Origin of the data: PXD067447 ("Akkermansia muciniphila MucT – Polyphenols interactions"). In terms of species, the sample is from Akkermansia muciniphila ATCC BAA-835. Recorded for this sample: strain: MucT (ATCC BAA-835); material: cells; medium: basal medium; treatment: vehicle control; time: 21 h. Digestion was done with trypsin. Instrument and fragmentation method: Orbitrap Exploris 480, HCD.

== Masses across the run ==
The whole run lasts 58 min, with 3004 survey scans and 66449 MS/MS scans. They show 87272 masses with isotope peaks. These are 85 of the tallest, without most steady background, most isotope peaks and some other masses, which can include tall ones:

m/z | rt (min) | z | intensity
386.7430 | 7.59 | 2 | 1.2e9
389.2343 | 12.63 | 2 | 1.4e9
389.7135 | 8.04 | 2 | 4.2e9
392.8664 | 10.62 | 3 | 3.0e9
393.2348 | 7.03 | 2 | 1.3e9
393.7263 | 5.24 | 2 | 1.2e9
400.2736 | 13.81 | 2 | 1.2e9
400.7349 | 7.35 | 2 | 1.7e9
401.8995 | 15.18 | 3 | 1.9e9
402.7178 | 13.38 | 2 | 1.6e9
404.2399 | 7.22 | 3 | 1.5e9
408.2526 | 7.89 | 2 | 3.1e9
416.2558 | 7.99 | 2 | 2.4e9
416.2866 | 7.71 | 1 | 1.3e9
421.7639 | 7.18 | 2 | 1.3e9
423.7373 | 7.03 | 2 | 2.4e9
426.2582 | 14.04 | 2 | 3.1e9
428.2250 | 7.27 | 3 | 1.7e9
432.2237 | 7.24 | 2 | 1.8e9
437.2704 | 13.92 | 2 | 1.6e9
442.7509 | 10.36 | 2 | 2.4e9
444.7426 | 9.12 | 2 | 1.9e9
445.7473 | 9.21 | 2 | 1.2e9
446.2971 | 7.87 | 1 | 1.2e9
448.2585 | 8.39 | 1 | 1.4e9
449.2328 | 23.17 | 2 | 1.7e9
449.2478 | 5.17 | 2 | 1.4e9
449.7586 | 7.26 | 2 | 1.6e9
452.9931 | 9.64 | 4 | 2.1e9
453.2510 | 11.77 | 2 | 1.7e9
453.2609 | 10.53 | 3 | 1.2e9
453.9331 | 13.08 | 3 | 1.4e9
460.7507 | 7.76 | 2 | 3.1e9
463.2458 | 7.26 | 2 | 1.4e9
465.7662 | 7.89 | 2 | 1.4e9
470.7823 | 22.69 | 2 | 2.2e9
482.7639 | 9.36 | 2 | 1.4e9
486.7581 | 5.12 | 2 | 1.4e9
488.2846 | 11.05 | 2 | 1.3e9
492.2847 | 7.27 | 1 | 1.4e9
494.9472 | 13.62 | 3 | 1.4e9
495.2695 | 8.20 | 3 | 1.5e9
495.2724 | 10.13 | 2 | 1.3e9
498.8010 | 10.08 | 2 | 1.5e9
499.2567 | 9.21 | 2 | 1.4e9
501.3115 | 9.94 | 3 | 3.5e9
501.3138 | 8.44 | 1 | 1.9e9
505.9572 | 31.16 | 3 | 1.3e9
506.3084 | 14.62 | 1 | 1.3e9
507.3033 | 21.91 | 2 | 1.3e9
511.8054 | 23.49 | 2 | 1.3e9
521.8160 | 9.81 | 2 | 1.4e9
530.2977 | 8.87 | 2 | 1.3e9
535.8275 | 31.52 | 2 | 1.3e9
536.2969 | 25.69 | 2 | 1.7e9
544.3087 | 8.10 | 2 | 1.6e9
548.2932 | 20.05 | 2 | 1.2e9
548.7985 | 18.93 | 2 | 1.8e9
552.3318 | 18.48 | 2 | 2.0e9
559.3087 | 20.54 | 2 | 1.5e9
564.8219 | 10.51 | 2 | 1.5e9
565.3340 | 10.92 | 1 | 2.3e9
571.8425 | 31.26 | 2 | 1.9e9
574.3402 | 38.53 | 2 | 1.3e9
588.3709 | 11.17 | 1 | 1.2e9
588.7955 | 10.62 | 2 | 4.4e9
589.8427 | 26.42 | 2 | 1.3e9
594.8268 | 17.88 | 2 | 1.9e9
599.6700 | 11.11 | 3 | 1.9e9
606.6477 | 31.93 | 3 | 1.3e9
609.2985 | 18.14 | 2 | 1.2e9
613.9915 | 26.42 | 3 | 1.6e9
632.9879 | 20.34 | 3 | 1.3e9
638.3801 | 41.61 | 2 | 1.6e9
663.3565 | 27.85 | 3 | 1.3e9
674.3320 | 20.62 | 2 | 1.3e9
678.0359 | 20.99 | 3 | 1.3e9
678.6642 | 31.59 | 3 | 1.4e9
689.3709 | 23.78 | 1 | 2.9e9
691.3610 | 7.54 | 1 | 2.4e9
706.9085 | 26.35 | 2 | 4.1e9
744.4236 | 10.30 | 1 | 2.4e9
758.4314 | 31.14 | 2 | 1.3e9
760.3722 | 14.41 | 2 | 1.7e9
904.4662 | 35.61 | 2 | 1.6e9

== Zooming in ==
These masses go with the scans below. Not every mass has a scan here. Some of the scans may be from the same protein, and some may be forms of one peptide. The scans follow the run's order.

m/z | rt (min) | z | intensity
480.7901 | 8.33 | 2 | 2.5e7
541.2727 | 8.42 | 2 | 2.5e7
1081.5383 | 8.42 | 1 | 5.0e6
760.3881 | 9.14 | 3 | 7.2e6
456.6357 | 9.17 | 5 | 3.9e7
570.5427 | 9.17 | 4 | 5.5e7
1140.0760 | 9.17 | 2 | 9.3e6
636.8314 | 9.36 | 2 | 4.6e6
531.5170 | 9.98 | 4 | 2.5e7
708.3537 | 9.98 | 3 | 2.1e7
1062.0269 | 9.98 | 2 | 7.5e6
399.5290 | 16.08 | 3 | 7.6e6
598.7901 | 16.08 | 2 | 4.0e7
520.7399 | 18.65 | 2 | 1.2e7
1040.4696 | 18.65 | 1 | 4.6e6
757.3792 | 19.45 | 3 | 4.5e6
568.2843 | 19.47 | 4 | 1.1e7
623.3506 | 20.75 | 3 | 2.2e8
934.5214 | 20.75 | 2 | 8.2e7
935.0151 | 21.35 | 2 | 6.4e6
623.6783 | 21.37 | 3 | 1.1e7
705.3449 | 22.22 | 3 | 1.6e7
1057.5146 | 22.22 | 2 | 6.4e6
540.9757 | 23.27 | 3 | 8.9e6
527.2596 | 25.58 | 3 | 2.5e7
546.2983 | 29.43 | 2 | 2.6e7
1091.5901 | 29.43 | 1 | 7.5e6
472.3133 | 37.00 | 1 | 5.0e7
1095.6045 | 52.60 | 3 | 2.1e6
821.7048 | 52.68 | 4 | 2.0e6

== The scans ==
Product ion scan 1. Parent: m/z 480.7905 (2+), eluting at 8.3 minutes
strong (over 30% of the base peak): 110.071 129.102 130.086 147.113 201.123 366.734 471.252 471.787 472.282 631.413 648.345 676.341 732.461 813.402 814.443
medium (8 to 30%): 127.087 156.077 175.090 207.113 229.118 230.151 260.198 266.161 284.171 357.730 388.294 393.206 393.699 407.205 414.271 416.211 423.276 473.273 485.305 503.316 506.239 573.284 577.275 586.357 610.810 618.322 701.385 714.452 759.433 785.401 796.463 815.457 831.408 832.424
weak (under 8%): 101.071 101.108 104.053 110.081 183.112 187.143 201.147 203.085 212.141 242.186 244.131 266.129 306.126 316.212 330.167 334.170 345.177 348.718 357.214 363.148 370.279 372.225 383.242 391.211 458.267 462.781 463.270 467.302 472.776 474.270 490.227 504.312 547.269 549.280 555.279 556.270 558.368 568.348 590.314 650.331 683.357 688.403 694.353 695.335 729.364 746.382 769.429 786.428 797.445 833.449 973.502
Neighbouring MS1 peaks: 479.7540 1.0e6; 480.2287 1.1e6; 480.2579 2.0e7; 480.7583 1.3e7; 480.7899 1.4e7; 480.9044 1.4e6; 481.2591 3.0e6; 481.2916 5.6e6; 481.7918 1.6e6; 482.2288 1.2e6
Peptide matches:
1. DLTKDKIK (prob. 99%)
From: PpiC-type peptidyl-prolyl cis-trans isomerase (Amuc_0289, B2UMS5)
Peak annotations: {"147.113": "y1", "260.198": "y2", "388.294": "y3", "503.316": "y4", "631.413": "y5", "316.212": "y5(2+)", "732.461": "y6", "366.734": "y6(2+)", "423.276": "y7(2+)", "229.118": "b2", "330.167": "b3", "458.267": "b4", "573.284": "b5", "701.385": "b6", "129.102": "y1-H2O", "130.086": "y1-NH3", "242.186": "y2-H2O", "370.279": "y3-H2O", "485.305": "y4-H2O", "714.452": "y6-H2O", "357.730": "y6-H2O(2+)", "414.271": "y7-H2O(2+)", "555.279": "b5-H2O", "556.270": "b5-NH3", "796.463": "b7-H2O", "797.445": "b7-NH3", "201.123": "a2", "471.787": "prec-H2O(2+)", "472.282": "prec-NH3(2+)", "212.141": "internal TK-H2O", "230.151": "internal TK", "244.131": "internal KD", "345.177": "internal TKD", "357.214": "internal DKI", "372.225": "internal KDK", "473.273": "internal TKDK", "101.108": "imm. K"}

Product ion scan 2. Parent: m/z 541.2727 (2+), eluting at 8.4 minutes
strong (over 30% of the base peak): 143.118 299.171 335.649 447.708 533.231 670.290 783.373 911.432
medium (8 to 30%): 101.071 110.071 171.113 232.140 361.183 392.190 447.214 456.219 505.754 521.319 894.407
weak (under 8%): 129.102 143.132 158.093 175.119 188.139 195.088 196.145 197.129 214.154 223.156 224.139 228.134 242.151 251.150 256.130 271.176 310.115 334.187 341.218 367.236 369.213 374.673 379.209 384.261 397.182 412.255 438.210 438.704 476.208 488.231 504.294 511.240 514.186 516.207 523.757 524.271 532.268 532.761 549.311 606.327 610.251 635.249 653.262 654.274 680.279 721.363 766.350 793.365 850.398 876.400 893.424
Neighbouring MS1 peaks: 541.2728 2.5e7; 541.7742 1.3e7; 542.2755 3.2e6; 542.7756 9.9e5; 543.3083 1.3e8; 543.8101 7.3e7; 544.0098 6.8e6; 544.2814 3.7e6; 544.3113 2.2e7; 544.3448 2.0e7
Peptide matches:
1. AVQLHGDEGR (prob. 99%)
From: PpiC-type peptidyl-prolyl cis-trans isomerase (Amuc_0289, B2UMS5)
Peak annotations: {"175.119": "y1", "232.140": "y2", "361.183": "y3", "476.208": "y4", "533.231": "y5", "670.290": "y6", "335.649": "y6(2+)", "783.373": "y7", "392.190": "y7(2+)", "911.432": "y8", "456.219": "y8(2+)", "505.754": "y9(2+)", "171.113": "b2", "299.171": "b3", "412.255": "b4", "549.311": "b5", "721.363": "b7", "850.398": "b8", "158.093": "y1-NH3", "516.207": "y5-NH3", "653.262": "y6-NH3", "766.350": "y7-NH3", "893.424": "y8-H2O", "894.407": "y8-NH3", "447.214": "y8-H2O(2+)", "447.708": "y8-NH3(2+)", "143.118": "a2", "271.176": "a3", "384.261": "a4", "521.319": "a5", "532.268": "prec-H2O(2+)", "532.761": "prec-NH3(2+)", "195.088": "internal HG", "214.154": "internal QL-CO", "223.156": "internal LH-CO", "228.134": "internal VQ", "242.151": "internal QL", "251.150": "internal LH", "310.115": "internal HGD", "341.218": "internal VQL", "379.209": "internal QLH", "101.071": "imm. Q", "110.071": "imm. H"}

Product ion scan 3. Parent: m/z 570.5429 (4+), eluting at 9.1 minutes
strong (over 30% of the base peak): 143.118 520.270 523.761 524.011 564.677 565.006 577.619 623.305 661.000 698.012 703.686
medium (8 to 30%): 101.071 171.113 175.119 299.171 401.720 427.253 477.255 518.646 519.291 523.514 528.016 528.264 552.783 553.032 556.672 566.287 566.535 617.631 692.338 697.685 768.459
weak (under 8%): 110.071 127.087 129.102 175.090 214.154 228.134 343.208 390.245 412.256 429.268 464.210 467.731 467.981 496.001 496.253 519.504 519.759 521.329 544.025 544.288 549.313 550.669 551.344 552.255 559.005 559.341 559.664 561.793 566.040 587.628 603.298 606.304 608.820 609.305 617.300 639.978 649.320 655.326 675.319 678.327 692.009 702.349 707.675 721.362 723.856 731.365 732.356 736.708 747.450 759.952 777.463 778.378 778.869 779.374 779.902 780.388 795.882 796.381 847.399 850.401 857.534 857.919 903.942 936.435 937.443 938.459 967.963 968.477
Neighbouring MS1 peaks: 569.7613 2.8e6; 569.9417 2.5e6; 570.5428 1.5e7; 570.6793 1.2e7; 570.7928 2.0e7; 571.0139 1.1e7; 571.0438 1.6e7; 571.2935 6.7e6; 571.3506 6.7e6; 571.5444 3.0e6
Against scan 2, this peptide measures about 1197.61 Da heavier. The peaks in common include scan 2's b2, b3, b4, b5, b7, b8 and y1.
Peptide matches:
1. AVQLHGDEGRETVRPDESKR (prob. 99%)
From: PpiC-type peptidyl-prolyl cis-trans isomerase (Amuc_0289, B2UMS5)
Peak annotations: {"175.119": "y1", "390.245": "y3", "519.291": "y4", "731.365": "y6", "608.820": "y10(2+)", "477.255": "y12(3+)", "779.902": "y13(2+)", "520.270": "y13(3+)", "577.619": "y15(3+)", "623.305": "y16(3+)", "661.000": "y17(3+)", "496.001": "y17(4+)", "703.686": "y18(3+)", "528.016": "y18(4+)", "736.708": "y19(3+)", "552.783": "y19(4+)", "171.113": "b2", "299.171": "b3", "412.256": "b4", "549.313": "b5", "721.362": "b7", "850.401": "b8", "587.628": "b16(3+)", "702.349": "b19(3+)", "143.118": "a2", "566.040": "prec-H2O(4+)", "566.287": "prec-NH3(4+)", "228.134": "internal VQ", "101.071": "imm. Q", "110.071": "imm. H", "496.253": "y17(4+)+i", "528.264": "y18(4+)+i", "553.032": "y19(4+)+i", "566.535": "prec-NH3(4+)+i"}

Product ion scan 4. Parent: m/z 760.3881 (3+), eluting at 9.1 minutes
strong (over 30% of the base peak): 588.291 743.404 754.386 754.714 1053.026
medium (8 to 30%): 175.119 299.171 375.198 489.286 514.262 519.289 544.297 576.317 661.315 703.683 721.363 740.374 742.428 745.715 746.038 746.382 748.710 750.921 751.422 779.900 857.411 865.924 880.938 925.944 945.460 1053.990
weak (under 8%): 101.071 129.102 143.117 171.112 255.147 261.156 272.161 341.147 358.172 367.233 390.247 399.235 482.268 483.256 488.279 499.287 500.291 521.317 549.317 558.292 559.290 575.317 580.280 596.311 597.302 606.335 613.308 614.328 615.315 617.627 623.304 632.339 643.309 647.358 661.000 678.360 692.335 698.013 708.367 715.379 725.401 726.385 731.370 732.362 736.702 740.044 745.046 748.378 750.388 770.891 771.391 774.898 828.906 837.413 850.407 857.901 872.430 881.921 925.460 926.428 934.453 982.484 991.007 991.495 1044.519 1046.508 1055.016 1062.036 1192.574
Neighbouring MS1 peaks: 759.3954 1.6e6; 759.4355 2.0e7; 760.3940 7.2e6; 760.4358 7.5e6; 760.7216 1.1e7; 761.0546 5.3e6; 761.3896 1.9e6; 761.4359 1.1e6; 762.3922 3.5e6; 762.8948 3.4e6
The same neutral mass as scan 3, at another charge and at about the same time. Recurring here: that scan's b8, y1, y3, y4, y6, y13(2+), y17(3+) and y18(3+).
Peptide matches:
1. AVQLHGDEGRETVRPDESKR (prob. 99%)
From: PpiC-type peptidyl-prolyl cis-trans isomerase (Amuc_0289, B2UMS5)
Peak annotations: {"175.119": "y1", "390.247": "y3", "519.289": "y4", "731.370": "y6", "544.297": "y9(2+)", "715.379": "y12(2+)", "779.900": "y13(2+)", "837.413": "y14(2+)", "865.924": "y15(2+)", "934.453": "y16(2+)", "661.000": "y17(3+)", "1055.016": "y18(2+)", "703.683": "y18(3+)", "171.112": "b2", "299.171": "b3", "549.317": "b5", "606.335": "b6", "721.363": "b7", "850.407": "b8", "1192.574": "b11", "774.898": "b14(2+)", "880.938": "b16(2+)", "945.460": "b17(2+)", "1053.026": "b19(2+)", "678.360": "y11-NH3(2+)", "770.891": "y13-H2O(2+)", "771.391": "y13-NH3(2+)", "828.906": "y14-NH3(2+)", "857.411": "y15-NH3(2+)", "925.944": "y16-NH3(2+)", "982.484": "y17-NH3(2+)", "1046.508": "b10-NH3", "872.430": "b16-NH3(2+)", "143.117": "a2", "521.317": "a5", "754.386": "prec-H2O(3+)", "754.714": "prec-NH3(3+)", "101.071": "imm. Q"}

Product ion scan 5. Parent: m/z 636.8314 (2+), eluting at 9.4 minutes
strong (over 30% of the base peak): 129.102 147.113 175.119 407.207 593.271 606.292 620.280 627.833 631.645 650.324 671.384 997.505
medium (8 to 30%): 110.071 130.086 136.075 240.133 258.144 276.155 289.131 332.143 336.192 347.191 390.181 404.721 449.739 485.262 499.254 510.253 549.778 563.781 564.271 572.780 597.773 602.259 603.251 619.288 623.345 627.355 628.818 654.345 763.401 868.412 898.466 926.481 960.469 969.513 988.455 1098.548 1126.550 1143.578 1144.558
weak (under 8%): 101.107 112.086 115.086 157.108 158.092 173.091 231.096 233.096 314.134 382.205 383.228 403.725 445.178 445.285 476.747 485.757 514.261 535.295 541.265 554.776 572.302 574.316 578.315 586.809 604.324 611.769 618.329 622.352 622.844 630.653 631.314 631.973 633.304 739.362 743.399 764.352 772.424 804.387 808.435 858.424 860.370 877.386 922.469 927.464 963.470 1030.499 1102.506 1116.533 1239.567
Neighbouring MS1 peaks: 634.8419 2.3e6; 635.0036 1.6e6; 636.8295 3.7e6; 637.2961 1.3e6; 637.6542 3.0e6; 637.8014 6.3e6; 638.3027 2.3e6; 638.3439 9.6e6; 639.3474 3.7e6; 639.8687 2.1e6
Peptide matches:
1. RYSKDLYAEK (prob. 99%)
From: PpiC-type peptidyl-prolyl cis-trans isomerase (Amuc_0289, B2UMS5)
Peak annotations: {"147.113": "y1", "276.155": "y2", "347.191": "y3", "510.253": "y4", "623.345": "y5", "407.207": "b3", "535.295": "b4", "650.324": "b5", "763.401": "b6", "382.205": "b6(2+)", "926.481": "b7", "997.505": "b8", "499.254": "b8(2+)", "1126.550": "b9", "563.781": "b9(2+)", "129.102": "y1-H2O", "130.086": "y1-NH3", "258.144": "y2-H2O", "1098.548": "y9-H2O", "549.778": "y9-H2O(2+)", "390.181": "b3-NH3", "633.304": "b5-NH3", "554.776": "b9-H2O(2+)", "969.513": "a8", "627.833": "prec-H2O(2+)", "101.107": "imm. K", "112.086": "imm. R-NH3", "136.075": "imm. Y"}
Further peaks fit a co-eluting peptide: AMREDWAKNHPEAAKR (3+), giving y1 175.119, y4 445.285, b5 603.251, y6 671.384, y7 808.435, b7 860.370, b9 1102.506, b10 1239.567

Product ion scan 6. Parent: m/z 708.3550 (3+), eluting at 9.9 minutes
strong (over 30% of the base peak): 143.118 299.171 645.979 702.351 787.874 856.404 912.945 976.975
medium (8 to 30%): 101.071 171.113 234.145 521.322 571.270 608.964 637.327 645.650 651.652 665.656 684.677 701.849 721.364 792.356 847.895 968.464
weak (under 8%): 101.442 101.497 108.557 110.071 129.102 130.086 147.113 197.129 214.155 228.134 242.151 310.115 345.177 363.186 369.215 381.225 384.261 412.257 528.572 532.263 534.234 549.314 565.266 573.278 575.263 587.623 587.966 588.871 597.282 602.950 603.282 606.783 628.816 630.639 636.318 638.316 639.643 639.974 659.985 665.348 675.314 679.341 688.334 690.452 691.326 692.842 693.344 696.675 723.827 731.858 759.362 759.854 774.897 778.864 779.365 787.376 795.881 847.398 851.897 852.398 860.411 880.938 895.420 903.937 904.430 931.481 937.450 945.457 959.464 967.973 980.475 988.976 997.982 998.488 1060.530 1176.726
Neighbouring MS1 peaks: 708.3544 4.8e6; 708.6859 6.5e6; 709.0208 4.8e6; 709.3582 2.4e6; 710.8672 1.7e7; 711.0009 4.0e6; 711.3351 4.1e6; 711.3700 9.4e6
Relative to scan 4, the neutral mass is about 156.10 Da lighter. Recurring here: scan 4's b2, b3, b5, b7, b14(2+), b16(2+) and b17(2+). Moved by the same mass, divided by the ion's charge: scan 4's y3 to 234.145 (y2 here), y4 to 363.186 (y3 here), y6 to 575.263 (y5 here), y12(2+) to 637.327 (y11(2+) here), y13(2+) to 701.849 (y12(2+) here).
Peptide matches:
1. AVQLHGDEGRETVRPDESK (prob. 99%)
From: PpiC-type peptidyl-prolyl cis-trans isomerase (Amuc_0289, B2UMS5)
Peak annotations: {"147.113": "y1", "234.145": "y2", "363.186": "y3", "575.263": "y5", "931.481": "y8", "1060.530": "y9", "637.327": "y11(2+)", "701.849": "y12(2+)", "759.362": "y13(2+)", "787.874": "y14(2+)", "856.404": "y15(2+)", "912.945": "y16(2+)", "608.964": "y16(3+)", "976.975": "y17(2+)", "651.652": "y17(3+)", "684.677": "y18(3+)", "171.113": "b2", "299.171": "b3", "412.257": "b4", "549.314": "b5", "721.364": "b7", "532.263": "b10(2+)", "774.897": "b14(2+)", "880.938": "b16(2+)", "945.457": "b17(2+)", "988.976": "b18(2+)", "129.102": "y1-H2O", "130.086": "y1-NH3", "345.177": "y3-H2O", "628.816": "y11-NH3(2+)", "692.842": "y12-H2O(2+)", "778.864": "y14-H2O(2+)", "779.365": "y14-NH3(2+)", "847.398": "y15-H2O(2+)", "847.895": "y15-NH3(2+)", "903.937": "y16-H2O(2+)", "904.430": "y16-NH3(2+)", "967.973": "y17-H2O(2+)", "968.464": "y17-NH3(2+)", "688.334": "b13-NH3(2+)", "143.118": "a2", "384.261": "a4", "521.322": "a5", "702.351": "prec-H2O(3+)", "214.155": "internal QL-CO", "228.134": "internal VQ", "242.151": "internal QL", "310.115": "internal HGD", "101.071": "imm. Q", "110.071": "imm. H", "693.344": "y12-H2O(2+)+i"}

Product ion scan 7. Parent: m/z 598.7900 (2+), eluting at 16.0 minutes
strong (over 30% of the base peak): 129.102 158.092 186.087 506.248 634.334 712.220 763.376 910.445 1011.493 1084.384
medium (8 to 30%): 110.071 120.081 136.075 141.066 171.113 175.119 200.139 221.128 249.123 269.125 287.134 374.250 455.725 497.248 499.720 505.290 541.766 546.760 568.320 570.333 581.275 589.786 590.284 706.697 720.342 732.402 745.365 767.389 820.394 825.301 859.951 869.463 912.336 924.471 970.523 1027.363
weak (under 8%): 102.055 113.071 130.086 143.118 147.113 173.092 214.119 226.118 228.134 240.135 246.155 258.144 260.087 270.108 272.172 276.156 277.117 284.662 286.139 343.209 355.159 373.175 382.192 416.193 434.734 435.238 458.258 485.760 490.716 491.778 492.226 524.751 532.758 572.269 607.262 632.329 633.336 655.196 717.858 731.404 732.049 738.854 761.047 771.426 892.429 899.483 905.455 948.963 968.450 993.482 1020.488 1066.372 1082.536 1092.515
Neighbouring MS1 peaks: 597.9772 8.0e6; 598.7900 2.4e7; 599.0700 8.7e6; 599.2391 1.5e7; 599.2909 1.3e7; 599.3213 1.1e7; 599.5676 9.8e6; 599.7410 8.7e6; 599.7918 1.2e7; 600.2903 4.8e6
Peptide matches:
1. NATFEEMAKR (prob. 99%)
From: PpiC-type peptidyl-prolyl cis-trans isomerase (Amuc_0289, B2UMS5)
Peak annotations: {"175.119": "y1", "374.250": "y3", "505.290": "y4", "634.334": "y5", "763.376": "y6", "382.192": "y6(2+)", "910.445": "y7", "455.725": "y7(2+)", "1011.493": "y8", "506.248": "y8(2+)", "1082.536": "y9", "541.766": "y9(2+)", "186.087": "b2", "287.134": "b3", "745.365": "y6-H2O", "892.429": "y7-H2O", "993.482": "y8-H2O", "497.248": "y8-H2O(2+)", "532.758": "y9-H2O(2+)", "269.125": "b3-H2O", "270.108": "b3-NH3", "416.193": "b4-H2O", "158.092": "a2", "589.786": "prec-H2O(2+)", "590.284": "prec-NH3(2+)", "173.092": "internal AT", "200.139": "internal AK", "221.128": "internal TF-CO", "249.123": "internal TF", "277.117": "internal FE", "102.055": "imm. E", "120.081": "imm. F"}

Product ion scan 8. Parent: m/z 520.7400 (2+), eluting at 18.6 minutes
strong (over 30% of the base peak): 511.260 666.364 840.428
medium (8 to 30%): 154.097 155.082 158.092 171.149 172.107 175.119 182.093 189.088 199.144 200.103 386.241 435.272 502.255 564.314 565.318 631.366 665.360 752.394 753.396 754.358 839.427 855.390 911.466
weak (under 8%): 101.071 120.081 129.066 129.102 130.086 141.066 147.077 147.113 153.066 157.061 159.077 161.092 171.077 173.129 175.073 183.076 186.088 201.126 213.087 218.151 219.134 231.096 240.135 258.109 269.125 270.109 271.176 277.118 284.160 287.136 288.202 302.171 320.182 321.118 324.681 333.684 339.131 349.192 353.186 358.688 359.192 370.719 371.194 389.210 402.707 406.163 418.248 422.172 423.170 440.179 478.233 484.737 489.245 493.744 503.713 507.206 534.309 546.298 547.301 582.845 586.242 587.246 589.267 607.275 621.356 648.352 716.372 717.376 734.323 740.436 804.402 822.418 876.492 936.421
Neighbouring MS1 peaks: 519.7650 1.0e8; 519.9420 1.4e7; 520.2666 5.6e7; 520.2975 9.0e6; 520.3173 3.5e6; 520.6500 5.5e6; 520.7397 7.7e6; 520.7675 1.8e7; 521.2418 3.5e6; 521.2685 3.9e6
Against scan 7, the neutral mass is about 156.10 Da lighter. The peaks in common include scan 7's b2 and b3. Shifted by that mass: that scan's y3 to 218.151 (y2 here), y4 to 349.192 (y3 here), y5 to 478.233 (y4 here), y6 to 607.275 (y5 here), y8 to 855.390 (y7 here).
Peptide matches:
1. NATFEEMAK (prob. 90%)
From: PpiC-type peptidyl-prolyl cis-trans isomerase (Amuc_0289, B2UMS5)
Peak annotations: {"147.113": "y1", "218.151": "y2", "349.192": "y3", "478.233": "y4", "607.275": "y5", "855.390": "y7", "186.088": "b2", "287.136": "b3", "129.102": "y1-H2O", "130.086": "y1-NH3", "201.126": "y2-NH3", "589.267": "y5-H2O", "269.125": "b3-H2O", "270.109": "b3-NH3", "158.092": "a2", "120.081": "imm. F"}

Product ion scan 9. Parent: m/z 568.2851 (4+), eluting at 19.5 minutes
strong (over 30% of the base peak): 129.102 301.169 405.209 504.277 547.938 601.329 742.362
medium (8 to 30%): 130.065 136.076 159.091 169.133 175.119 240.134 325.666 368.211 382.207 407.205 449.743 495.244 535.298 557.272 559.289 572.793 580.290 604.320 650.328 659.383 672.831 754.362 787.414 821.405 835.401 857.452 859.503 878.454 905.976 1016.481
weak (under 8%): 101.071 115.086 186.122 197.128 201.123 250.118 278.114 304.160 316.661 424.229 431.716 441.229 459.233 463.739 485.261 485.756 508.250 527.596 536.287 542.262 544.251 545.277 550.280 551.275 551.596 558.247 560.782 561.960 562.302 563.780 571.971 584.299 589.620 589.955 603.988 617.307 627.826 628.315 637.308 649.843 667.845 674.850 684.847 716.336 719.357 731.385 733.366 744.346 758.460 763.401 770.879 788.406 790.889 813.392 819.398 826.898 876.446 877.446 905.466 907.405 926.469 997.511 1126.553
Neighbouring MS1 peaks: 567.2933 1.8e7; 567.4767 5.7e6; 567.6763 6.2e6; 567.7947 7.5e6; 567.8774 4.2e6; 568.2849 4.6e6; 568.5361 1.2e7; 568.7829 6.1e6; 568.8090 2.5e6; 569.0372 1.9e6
Relative to scan 5, this peptide measures about 997.46 Da heavier. Recurring here: that scan's b4, b5, b6, b6(2+), b7, b8, b9 and b9(2+).
Peptide matches:
1. RYSKDLYAEKGGDWPVTER (prob. 99%)
From: PpiC-type peptidyl-prolyl cis-trans isomerase (Amuc_0289, B2UMS5)
Peak annotations: {"175.119": "y1", "304.160": "y2", "405.209": "y3", "504.277": "y4", "601.329": "y5", "301.169": "y5(2+)", "787.414": "y6", "1016.481": "y9", "572.793": "y10(2+)", "637.308": "y11(2+)", "672.831": "y12(2+)", "754.362": "y13(2+)", "407.205": "b3", "535.298": "b4", "650.328": "b5", "325.666": "b5(2+)", "763.401": "b6", "382.207": "b6(2+)", "926.469": "b7", "463.739": "b7(2+)", "997.511": "b8", "1126.553": "b9", "563.780": "b9(2+)", "627.826": "b10(2+)", "684.847": "b12(2+)", "742.362": "b13(2+)", "495.244": "b13(3+)", "835.401": "b14(2+)", "557.272": "b14(3+)", "589.620": "b15(3+)", "584.299": "y5-NH3", "316.661": "b5-H2O(2+)", "169.133": "internal PV-CO", "186.122": "internal KG", "197.128": "internal PV", "201.123": "internal VT", "136.076": "imm. Y", "159.091": "imm. W", "589.955": "b15(3+)+i"}

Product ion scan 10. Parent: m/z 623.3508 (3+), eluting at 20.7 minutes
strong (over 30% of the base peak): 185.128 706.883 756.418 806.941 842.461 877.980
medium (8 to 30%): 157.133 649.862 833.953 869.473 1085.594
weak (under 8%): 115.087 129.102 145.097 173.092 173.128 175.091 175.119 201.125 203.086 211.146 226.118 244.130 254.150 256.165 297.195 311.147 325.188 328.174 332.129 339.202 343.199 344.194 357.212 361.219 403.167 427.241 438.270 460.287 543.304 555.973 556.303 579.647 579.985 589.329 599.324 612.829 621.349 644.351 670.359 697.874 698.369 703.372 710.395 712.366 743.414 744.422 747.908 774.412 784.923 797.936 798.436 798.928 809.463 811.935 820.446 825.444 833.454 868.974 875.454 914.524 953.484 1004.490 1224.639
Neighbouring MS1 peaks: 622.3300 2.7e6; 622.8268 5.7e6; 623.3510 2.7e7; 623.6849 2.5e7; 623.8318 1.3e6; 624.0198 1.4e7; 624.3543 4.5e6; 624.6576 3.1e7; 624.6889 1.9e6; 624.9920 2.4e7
Peptide matches:
1. IAATVNGRPITANEVSVR (prob. 99%)
From: PpiC-type peptidyl-prolyl cis-trans isomerase (Amuc_0289, B2UMS5)
Peak annotations: {"175.119": "y1", "361.219": "y3", "460.287": "y4", "589.329": "y5", "703.372": "y6", "774.412": "y7", "875.454": "y8", "1085.594": "y10", "543.304": "y10(2+)", "621.349": "y11(2+)", "649.862": "y12(2+)", "706.883": "y13(2+)", "756.418": "y14(2+)", "806.941": "y15(2+)", "842.461": "y16(2+)", "877.980": "y17(2+)", "185.128": "b2", "256.165": "b3", "357.212": "b4", "797.936": "b16(2+)", "344.194": "y3-NH3", "697.874": "y13-H2O(2+)", "698.369": "y13-NH3(2+)", "747.908": "y14-NH3(2+)", "833.454": "y16-H2O(2+)", "833.953": "y16-NH3(2+)", "868.974": "y17-H2O(2+)", "869.473": "y17-NH3(2+)", "339.202": "b4-H2O", "438.270": "b5-H2O", "157.133": "a2", "145.097": "internal AT-CO", "173.092": "internal AT", "173.128": "internal TV-CO", "201.125": "internal TV", "211.146": "internal PI", "226.118": "internal AAT-H2O", "244.130": "internal AAT", "328.174": "internal NGR", "343.199": "internal AATV", "427.241": "internal VNGR", "798.436": "b16(2+)+i"}

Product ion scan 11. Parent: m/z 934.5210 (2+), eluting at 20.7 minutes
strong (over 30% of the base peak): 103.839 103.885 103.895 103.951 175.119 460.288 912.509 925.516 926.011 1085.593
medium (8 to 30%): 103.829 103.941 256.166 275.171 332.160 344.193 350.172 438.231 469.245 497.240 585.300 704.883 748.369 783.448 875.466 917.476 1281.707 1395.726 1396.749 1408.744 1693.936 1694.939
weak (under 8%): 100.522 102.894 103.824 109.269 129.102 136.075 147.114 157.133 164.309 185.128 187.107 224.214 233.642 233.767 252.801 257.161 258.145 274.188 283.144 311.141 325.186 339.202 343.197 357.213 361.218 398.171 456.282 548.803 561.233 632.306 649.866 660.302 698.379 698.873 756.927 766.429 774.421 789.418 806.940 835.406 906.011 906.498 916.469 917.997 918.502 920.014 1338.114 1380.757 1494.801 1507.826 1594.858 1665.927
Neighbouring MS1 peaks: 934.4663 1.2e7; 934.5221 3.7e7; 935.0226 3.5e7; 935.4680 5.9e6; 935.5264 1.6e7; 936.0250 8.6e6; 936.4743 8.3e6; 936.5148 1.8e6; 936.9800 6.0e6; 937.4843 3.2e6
Same neutral mass as scan 10, in a different charge state and at about the same time. The peaks in common include that scan's y1, y3, y4, y7, y8, y10, y12(2+) and y15(2+).
Peptide matches:
1. IAATVNGRPITANEVSVR (prob. 99%)
From: PpiC-type peptidyl-prolyl cis-trans isomerase (Amuc_0289, B2UMS5)
Peak annotations: {"175.119": "y1", "274.188": "y2", "361.218": "y3", "460.288": "y4", "774.421": "y7", "875.466": "y8", "1085.593": "y10", "649.866": "y12(2+)", "806.940": "y15(2+)", "185.128": "b2", "256.166": "b3", "357.213": "b4", "456.282": "b5", "783.448": "b8", "1408.744": "b14", "704.883": "b14(2+)", "1507.826": "b15", "1594.858": "b16", "1693.936": "b17", "257.161": "y2-NH3", "344.193": "y3-NH3", "1281.707": "y12-NH3", "1395.726": "y13-NH3", "698.379": "y13-NH3(2+)", "1494.801": "y14-NH3", "339.202": "b4-H2O", "766.429": "b8-NH3", "789.418": "b16-NH3(2+)", "157.133": "a2", "1380.757": "a14", "1665.927": "a17", "925.516": "prec-H2O(2+)", "926.011": "prec-NH3(2+)", "187.107": "internal VS", "343.197": "internal AATV", "1694.939": "b17+i"}

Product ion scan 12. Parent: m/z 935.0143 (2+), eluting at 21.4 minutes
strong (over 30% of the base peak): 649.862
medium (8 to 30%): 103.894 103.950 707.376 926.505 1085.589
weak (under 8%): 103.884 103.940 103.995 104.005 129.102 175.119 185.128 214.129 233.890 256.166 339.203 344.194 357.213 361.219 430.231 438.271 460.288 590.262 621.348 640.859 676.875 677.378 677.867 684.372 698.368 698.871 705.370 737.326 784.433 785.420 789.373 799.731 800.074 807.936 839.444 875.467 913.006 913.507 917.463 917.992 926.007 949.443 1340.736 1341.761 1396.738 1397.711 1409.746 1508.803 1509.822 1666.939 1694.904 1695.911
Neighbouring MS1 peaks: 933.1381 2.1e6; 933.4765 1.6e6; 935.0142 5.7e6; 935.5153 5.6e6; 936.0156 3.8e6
Relative to scan 10, the neutral mass is about 0.98 Da heavier. The peaks in common include scan 10's b4, y1, y3, y4, y8, y10, y11(2+) and y12(2+). Moved by the same mass, divided by the ion's charge: that scan's y13(2+) to 707.376.
Peptide matches:
1. IAATVN(deam)GRPITANEVSVR (prob. 99%)
From: PpiC-type peptidyl-prolyl cis-trans isomerase (Amuc_0289, B2UMS5)
Peak annotations: {"175.119": "y1", "361.219": "y3", "460.288": "y4", "875.467": "y8", "1085.589": "y10", "621.348": "y11(2+)", "649.862": "y12(2+)", "707.376": "y13(2+)", "185.128": "b2", "256.166": "b3", "357.213": "b4", "784.433": "b8", "640.859": "b13(2+)", "1409.746": "b14", "705.370": "b14(2+)", "1508.803": "b15", "1694.904": "b17", "344.194": "y3-NH3", "698.368": "y13-H2O(2+)", "698.871": "y13-NH3(2+)", "339.203": "b4-H2O", "438.271": "b5-H2O", "839.444": "b17-NH3(2+)", "926.007": "prec-H2O(2+)", "926.505": "prec-NH3(2+)", "214.129": "internal GR", "1695.911": "b17+i"}

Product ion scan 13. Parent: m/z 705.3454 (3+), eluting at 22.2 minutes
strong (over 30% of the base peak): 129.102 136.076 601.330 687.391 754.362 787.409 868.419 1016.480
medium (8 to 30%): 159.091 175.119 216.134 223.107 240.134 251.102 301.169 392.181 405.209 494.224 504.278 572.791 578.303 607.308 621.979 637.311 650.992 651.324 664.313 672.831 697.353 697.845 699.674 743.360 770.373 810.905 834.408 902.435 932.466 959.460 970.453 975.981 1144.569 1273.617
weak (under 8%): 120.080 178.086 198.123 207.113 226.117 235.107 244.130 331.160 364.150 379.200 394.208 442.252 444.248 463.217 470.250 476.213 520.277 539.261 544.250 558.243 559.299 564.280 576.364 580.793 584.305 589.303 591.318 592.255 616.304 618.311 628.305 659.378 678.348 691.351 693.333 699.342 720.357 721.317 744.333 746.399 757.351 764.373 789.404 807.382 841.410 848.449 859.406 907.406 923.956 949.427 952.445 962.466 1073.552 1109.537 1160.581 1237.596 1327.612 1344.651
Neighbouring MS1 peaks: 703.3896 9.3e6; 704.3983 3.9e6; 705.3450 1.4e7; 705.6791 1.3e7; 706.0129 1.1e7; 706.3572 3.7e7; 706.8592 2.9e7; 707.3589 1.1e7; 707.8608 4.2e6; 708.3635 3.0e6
Against scan 9, this peptide measures about 156.10 Da lighter. Recurring here: scan 9's y5, y5(2+), y6, y9, y10(2+), y11(2+), y12(2+) and y13(2+). Moved by the same mass: that scan's b3 to 251.102 (b2 here), b4 to 379.200 (b3 here), b5 to 494.224 (b4 here), b6 to 607.308 (b5 here), b7 to 770.373 (b6 here).
Peptide matches:
1. YSKDLYAEKGGDWPVTER (prob. 99%)
From: PpiC-type peptidyl-prolyl cis-trans isomerase (Amuc_0289, B2UMS5)
Peak annotations: {"175.119": "y1", "405.209": "y3", "504.278": "y4", "601.330": "y5", "301.169": "y5(2+)", "787.409": "y6", "394.208": "y6(2+)", "902.435": "y7", "959.460": "y8", "1016.480": "y9", "1144.569": "y10", "572.791": "y10(2+)", "1273.617": "y11", "637.311": "y11(2+)", "1344.651": "y12", "672.831": "y12(2+)", "754.362": "y13(2+)", "810.905": "y14(2+)", "868.419": "y15(2+)", "932.466": "y16(2+)", "621.979": "y16(3+)", "975.981": "y17(2+)", "650.992": "y17(3+)", "251.102": "b2", "379.200": "b3", "494.224": "b4", "607.308": "b5", "770.373": "b6", "841.410": "b7", "970.453": "b8", "1327.612": "b12", "664.313": "b12(2+)", "757.351": "b13(2+)", "244.130": "y4-NH3(2+)", "584.305": "y5-NH3", "564.280": "y10-NH3(2+)", "628.305": "y11-H2O(2+)", "859.406": "y15-H2O(2+)", "923.956": "y16-NH3(2+)", "476.213": "b4-H2O", "589.303": "b5-H2O", "952.445": "b8-H2O", "223.107": "a2", "699.342": "prec-H2O(3+)", "699.674": "prec-NH3(3+)", "198.123": "internal SK-H2O", "207.113": "internal YA-CO", "216.134": "internal SK", "235.107": "internal YA", "331.160": "internal SKD", "364.150": "internal YAE", "392.181": "internal DLY", "444.248": "internal SKDL", "463.217": "internal DLYA", "520.277": "internal KDLY", "136.076": "imm. Y", "159.091": "imm. W", "651.324": "y17(3+)+i"}

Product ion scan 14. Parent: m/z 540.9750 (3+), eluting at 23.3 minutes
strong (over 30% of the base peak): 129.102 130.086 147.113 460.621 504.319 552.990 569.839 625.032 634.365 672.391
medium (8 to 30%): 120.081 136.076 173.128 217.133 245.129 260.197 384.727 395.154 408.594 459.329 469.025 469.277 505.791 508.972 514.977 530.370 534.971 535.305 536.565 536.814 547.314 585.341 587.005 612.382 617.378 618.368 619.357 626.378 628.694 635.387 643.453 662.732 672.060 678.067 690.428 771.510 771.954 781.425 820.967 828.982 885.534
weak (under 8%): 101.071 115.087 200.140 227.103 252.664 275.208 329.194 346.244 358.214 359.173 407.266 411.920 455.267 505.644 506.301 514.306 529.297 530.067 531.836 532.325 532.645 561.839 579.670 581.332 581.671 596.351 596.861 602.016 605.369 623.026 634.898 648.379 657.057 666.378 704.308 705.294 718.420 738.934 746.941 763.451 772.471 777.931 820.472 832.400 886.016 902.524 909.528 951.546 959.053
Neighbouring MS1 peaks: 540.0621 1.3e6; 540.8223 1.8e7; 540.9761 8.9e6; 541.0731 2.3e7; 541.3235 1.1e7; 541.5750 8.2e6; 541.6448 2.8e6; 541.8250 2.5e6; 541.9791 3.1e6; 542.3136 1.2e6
Peptide matches:
1. QGPEFYKQLALAKK (prob. 99%)
From: PpiC-type peptidyl-prolyl cis-trans isomerase (Amuc_0289, B2UMS5)
Peak annotations: {"147.113": "y1", "275.208": "y2", "346.244": "y3", "459.329": "y4", "530.370": "y5", "643.453": "y6", "771.510": "y7", "531.836": "y9(2+)", "605.369": "y10(2+)", "718.420": "y12(2+)", "129.102": "y1-H2O", "130.086": "y1-NH3", "596.861": "y10-NH3(2+)", "395.154": "b4-NH3", "704.308": "b6-H2O", "705.294": "b6-NH3", "832.400": "b7-H2O", "101.071": "a1", "534.971": "prec-H2O(3+)", "535.305": "prec-NH3(3+)", "120.081": "imm. F", "136.076": "imm. Y"}

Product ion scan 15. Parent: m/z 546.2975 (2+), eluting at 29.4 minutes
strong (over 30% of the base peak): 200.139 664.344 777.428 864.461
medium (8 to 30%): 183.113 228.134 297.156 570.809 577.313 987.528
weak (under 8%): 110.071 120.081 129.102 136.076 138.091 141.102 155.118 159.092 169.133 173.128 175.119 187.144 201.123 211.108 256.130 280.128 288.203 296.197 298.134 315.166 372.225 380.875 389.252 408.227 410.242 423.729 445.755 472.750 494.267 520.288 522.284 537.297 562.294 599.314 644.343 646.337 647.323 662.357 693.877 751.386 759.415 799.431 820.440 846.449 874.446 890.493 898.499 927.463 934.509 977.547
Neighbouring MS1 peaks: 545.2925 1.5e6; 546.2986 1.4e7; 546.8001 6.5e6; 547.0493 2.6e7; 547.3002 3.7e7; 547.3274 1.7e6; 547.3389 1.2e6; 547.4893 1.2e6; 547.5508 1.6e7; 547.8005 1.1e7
Peptide matches:
1. NLSLSGMTIR (prob. 99%)
From: PpiC-type peptidyl-prolyl cis-trans isomerase (Amuc_0289, B2UMS5)
Peak annotations: {"175.119": "y1", "288.203": "y2", "389.252": "y3", "520.288": "y4", "577.313": "y5", "664.344": "y6", "777.428": "y7", "864.461": "y8", "977.547": "y9", "228.134": "b2", "315.166": "b3", "372.225": "y3-NH3", "646.337": "y6-H2O", "647.323": "y6-NH3", "759.415": "y7-H2O", "846.449": "y8-H2O", "423.729": "y8-H2O(2+)", "211.108": "b2-NH3", "297.156": "b3-H2O", "410.242": "b4-H2O", "200.139": "a2", "537.297": "prec-H2O(2+)", "173.128": "internal LS-CO", "183.113": "internal LS-H2O", "201.123": "internal LS"}

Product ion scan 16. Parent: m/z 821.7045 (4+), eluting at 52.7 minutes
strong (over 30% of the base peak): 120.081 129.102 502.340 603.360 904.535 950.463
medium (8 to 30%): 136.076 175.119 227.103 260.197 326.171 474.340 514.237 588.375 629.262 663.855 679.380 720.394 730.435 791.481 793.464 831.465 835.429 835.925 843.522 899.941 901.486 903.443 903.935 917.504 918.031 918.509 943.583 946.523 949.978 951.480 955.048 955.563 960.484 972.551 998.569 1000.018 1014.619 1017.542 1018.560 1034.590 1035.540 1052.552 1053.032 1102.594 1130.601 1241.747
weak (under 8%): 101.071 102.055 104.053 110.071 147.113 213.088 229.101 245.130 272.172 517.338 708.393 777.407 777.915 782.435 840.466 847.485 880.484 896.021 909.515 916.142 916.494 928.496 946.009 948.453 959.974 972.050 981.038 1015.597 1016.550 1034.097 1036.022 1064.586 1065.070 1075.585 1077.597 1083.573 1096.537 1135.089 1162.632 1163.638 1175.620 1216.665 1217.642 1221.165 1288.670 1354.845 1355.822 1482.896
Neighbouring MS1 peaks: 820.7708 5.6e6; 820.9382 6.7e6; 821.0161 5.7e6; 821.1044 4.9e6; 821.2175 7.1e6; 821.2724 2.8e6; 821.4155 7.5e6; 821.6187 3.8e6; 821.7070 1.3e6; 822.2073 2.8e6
Peptide matches:
1. KIFIPMLGDDSASTPEVQLNLAELIAKEIK (prob. 99%)
From: PpiC-type peptidyl-prolyl cis-trans isomerase (Amuc_0289, B2UMS5)
Peak annotations: {"147.113": "y1", "260.197": "y2", "517.338": "y4", "588.375": "y5", "943.583": "y8", "1014.619": "y9", "1241.747": "y11", "1354.845": "y12", "1482.896": "y13", "791.481": "y14(2+)", "904.535": "y16(2+)", "603.360": "y16(3+)", "955.048": "y17(2+)", "998.569": "y18(2+)", "1034.097": "y19(2+)", "1077.597": "y20(2+)", "1221.165": "y23(2+)", "1052.552": "y29(3+)", "502.340": "b4", "730.435": "b6", "843.522": "b7", "1130.601": "b10", "1217.642": "b11", "1288.670": "b12", "129.102": "y1-H2O", "847.485": "y15-NH3(2+)", "896.021": "y16-NH3(2+)", "1102.594": "a10", "326.171": "internal PEV", "514.237": "internal PMLGD", "629.262": "internal PMLGDD", "101.071": "imm. Q", "102.055": "imm. E", "104.053": "imm. M", "120.081": "imm. F", "1034.590": "y19(2+)+i"}

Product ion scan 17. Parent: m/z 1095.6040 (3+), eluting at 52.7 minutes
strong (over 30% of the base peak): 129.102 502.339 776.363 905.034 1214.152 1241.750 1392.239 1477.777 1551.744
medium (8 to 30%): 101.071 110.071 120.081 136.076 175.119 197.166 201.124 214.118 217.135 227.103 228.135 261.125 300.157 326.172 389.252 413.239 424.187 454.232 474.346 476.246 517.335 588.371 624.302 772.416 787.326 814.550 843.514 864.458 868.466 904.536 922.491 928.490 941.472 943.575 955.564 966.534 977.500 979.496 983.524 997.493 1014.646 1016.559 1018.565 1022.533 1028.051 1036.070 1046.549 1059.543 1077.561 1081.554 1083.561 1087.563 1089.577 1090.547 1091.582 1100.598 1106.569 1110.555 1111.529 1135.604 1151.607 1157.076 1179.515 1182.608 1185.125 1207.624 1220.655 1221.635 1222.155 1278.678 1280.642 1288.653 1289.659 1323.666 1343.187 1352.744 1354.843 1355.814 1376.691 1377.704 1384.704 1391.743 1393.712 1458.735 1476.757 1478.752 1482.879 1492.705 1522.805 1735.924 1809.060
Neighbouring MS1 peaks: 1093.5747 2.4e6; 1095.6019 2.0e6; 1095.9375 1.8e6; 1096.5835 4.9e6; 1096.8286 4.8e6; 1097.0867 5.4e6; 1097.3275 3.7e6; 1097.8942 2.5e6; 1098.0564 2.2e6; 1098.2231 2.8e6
Peptide matches:
1. KIFIPMLGDDSASTPEVQLNLAELIAKEIK selected as M+1 (prob. 50%)
2. KIFIPMLGDDSASTPEVQ(deam)LNLAELIAKEIK (prob. 25%)
From: PpiC-type peptidyl-prolyl cis-trans isomerase (Amuc_0289, B2UMS5), if the peptide is right
Peak annotations, assuming the first: {"517.335": "y4", "588.371": "y5", "814.550": "y7", "943.575": "y8", "1241.750": "y11", "1354.843": "y12", "1482.879": "y13", "904.536": "y16(2+)", "1343.187": "y25(2+)", "1391.743": "y26(2+)", "389.252": "b3", "502.339": "b4", "843.514": "b7", "1288.653": "b12", "1476.757": "b14", "1135.604": "b21(2+)", "129.102": "y1-H2O", "1458.735": "b14-H2O", "474.346": "a4", "1089.577": "prec-NH3(3+)", "326.172": "internal PEV", "454.232": "internal PEVQ", "101.071": "imm. Q", "120.081": "imm. F", "905.034": "y16(2+)+i", "1289.659": "b12+i", "1392.239": "y26(2+)+i"}

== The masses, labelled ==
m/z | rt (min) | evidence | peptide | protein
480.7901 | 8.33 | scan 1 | DLTKDKIK | PpiC-type peptidyl-prolyl cis-trans isomerase (B2UMS5)
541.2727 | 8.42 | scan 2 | AVQLHGDEGR | PpiC-type peptidyl-prolyl cis-trans isomerase (B2UMS5)
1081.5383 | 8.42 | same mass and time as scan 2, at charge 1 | AVQLHGDEGR | PpiC-type peptidyl-prolyl cis-trans isomerase (B2UMS5)
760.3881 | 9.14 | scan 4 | AVQLHGDEGRETVRPDESKR | PpiC-type peptidyl-prolyl cis-trans isomerase (B2UMS5)
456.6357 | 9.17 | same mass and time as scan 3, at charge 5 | AVQLHGDEGRETVRPDESKR | PpiC-type peptidyl-prolyl cis-trans isomerase (B2UMS5)
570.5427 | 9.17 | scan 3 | AVQLHGDEGRETVRPDESKR | PpiC-type peptidyl-prolyl cis-trans isomerase (B2UMS5)
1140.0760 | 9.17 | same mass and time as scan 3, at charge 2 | AVQLHGDEGRETVRPDESKR | PpiC-type peptidyl-prolyl cis-trans isomerase (B2UMS5)
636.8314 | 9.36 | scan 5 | RYSKDLYAEK | PpiC-type peptidyl-prolyl cis-trans isomerase (B2UMS5)
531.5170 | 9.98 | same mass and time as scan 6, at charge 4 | AVQLHGDEGRETVRPDESK | PpiC-type peptidyl-prolyl cis-trans isomerase (B2UMS5)
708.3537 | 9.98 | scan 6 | AVQLHGDEGRETVRPDESK | PpiC-type peptidyl-prolyl cis-trans isomerase (B2UMS5)
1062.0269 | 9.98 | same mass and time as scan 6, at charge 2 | AVQLHGDEGRETVRPDESK | PpiC-type peptidyl-prolyl cis-trans isomerase (B2UMS5)
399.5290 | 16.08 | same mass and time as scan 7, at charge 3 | NATFEEMAKR | PpiC-type peptidyl-prolyl cis-trans isomerase (B2UMS5)
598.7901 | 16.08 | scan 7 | NATFEEMAKR | PpiC-type peptidyl-prolyl cis-trans isomerase (B2UMS5)
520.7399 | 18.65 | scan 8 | NATFEEMAK | PpiC-type peptidyl-prolyl cis-trans isomerase (B2UMS5)
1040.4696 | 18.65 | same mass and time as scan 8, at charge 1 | NATFEEMAK | PpiC-type peptidyl-prolyl cis-trans isomerase (B2UMS5)
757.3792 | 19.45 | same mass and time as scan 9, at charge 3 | RYSKDLYAEKGGDWPVTER | PpiC-type peptidyl-prolyl cis-trans isomerase (B2UMS5)
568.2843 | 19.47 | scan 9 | RYSKDLYAEKGGDWPVTER | PpiC-type peptidyl-prolyl cis-trans isomerase (B2UMS5)
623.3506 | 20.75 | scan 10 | IAATVNGRPITANEVSVR | PpiC-type peptidyl-prolyl cis-trans isomerase (B2UMS5)
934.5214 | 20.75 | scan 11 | IAATVNGRPITANEVSVR | PpiC-type peptidyl-prolyl cis-trans isomerase (B2UMS5)
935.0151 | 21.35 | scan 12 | IAATVN(deam)GRPITANEVSVR | PpiC-type peptidyl-prolyl cis-trans isomerase (B2UMS5)
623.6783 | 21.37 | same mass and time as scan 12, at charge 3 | IAATVN(deam)GRPITANEVSVR | PpiC-type peptidyl-prolyl cis-trans isomerase (B2UMS5)
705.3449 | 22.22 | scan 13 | YSKDLYAEKGGDWPVTER | PpiC-type peptidyl-prolyl cis-trans isomerase (B2UMS5)
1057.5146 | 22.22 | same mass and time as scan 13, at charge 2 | YSKDLYAEKGGDWPVTER | PpiC-type peptidyl-prolyl cis-trans isomerase (B2UMS5)
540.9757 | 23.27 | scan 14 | QGPEFYKQLALAKK | PpiC-type peptidyl-prolyl cis-trans isomerase (B2UMS5)
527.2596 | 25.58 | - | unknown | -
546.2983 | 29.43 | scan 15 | NLSLSGMTIR | PpiC-type peptidyl-prolyl cis-trans isomerase (B2UMS5)
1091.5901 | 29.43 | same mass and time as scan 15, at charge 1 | NLSLSGMTIR | PpiC-type peptidyl-prolyl cis-trans isomerase (B2UMS5)
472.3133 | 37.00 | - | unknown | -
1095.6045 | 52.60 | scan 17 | KIFIPMLGDDSASTPEVQLNLAELIAKEIK selected as M+1 (uncertain) | PpiC-type peptidyl-prolyl cis-trans isomerase (B2UMS5), if the peptide is right
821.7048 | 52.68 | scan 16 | KIFIPMLGDDSASTPEVQLNLAELIAKEIK | PpiC-type peptidyl-prolyl cis-trans isomerase (B2UMS5)

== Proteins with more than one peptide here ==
- Scans 1, 2, 3, 4, 5, 6, 7, 8, 9, 10, 11, 12, 13, 14, 15 and 16: 13 peptides of PpiC-type peptidyl-prolyl cis-trans isomerase (Amuc_0289, B2UMS5). These scans cover residues 46-65, 85-102, 117-130, 180-189, 233-240, 243-272 and 275-302 of its 384 residues. Scan 17 may belong here too.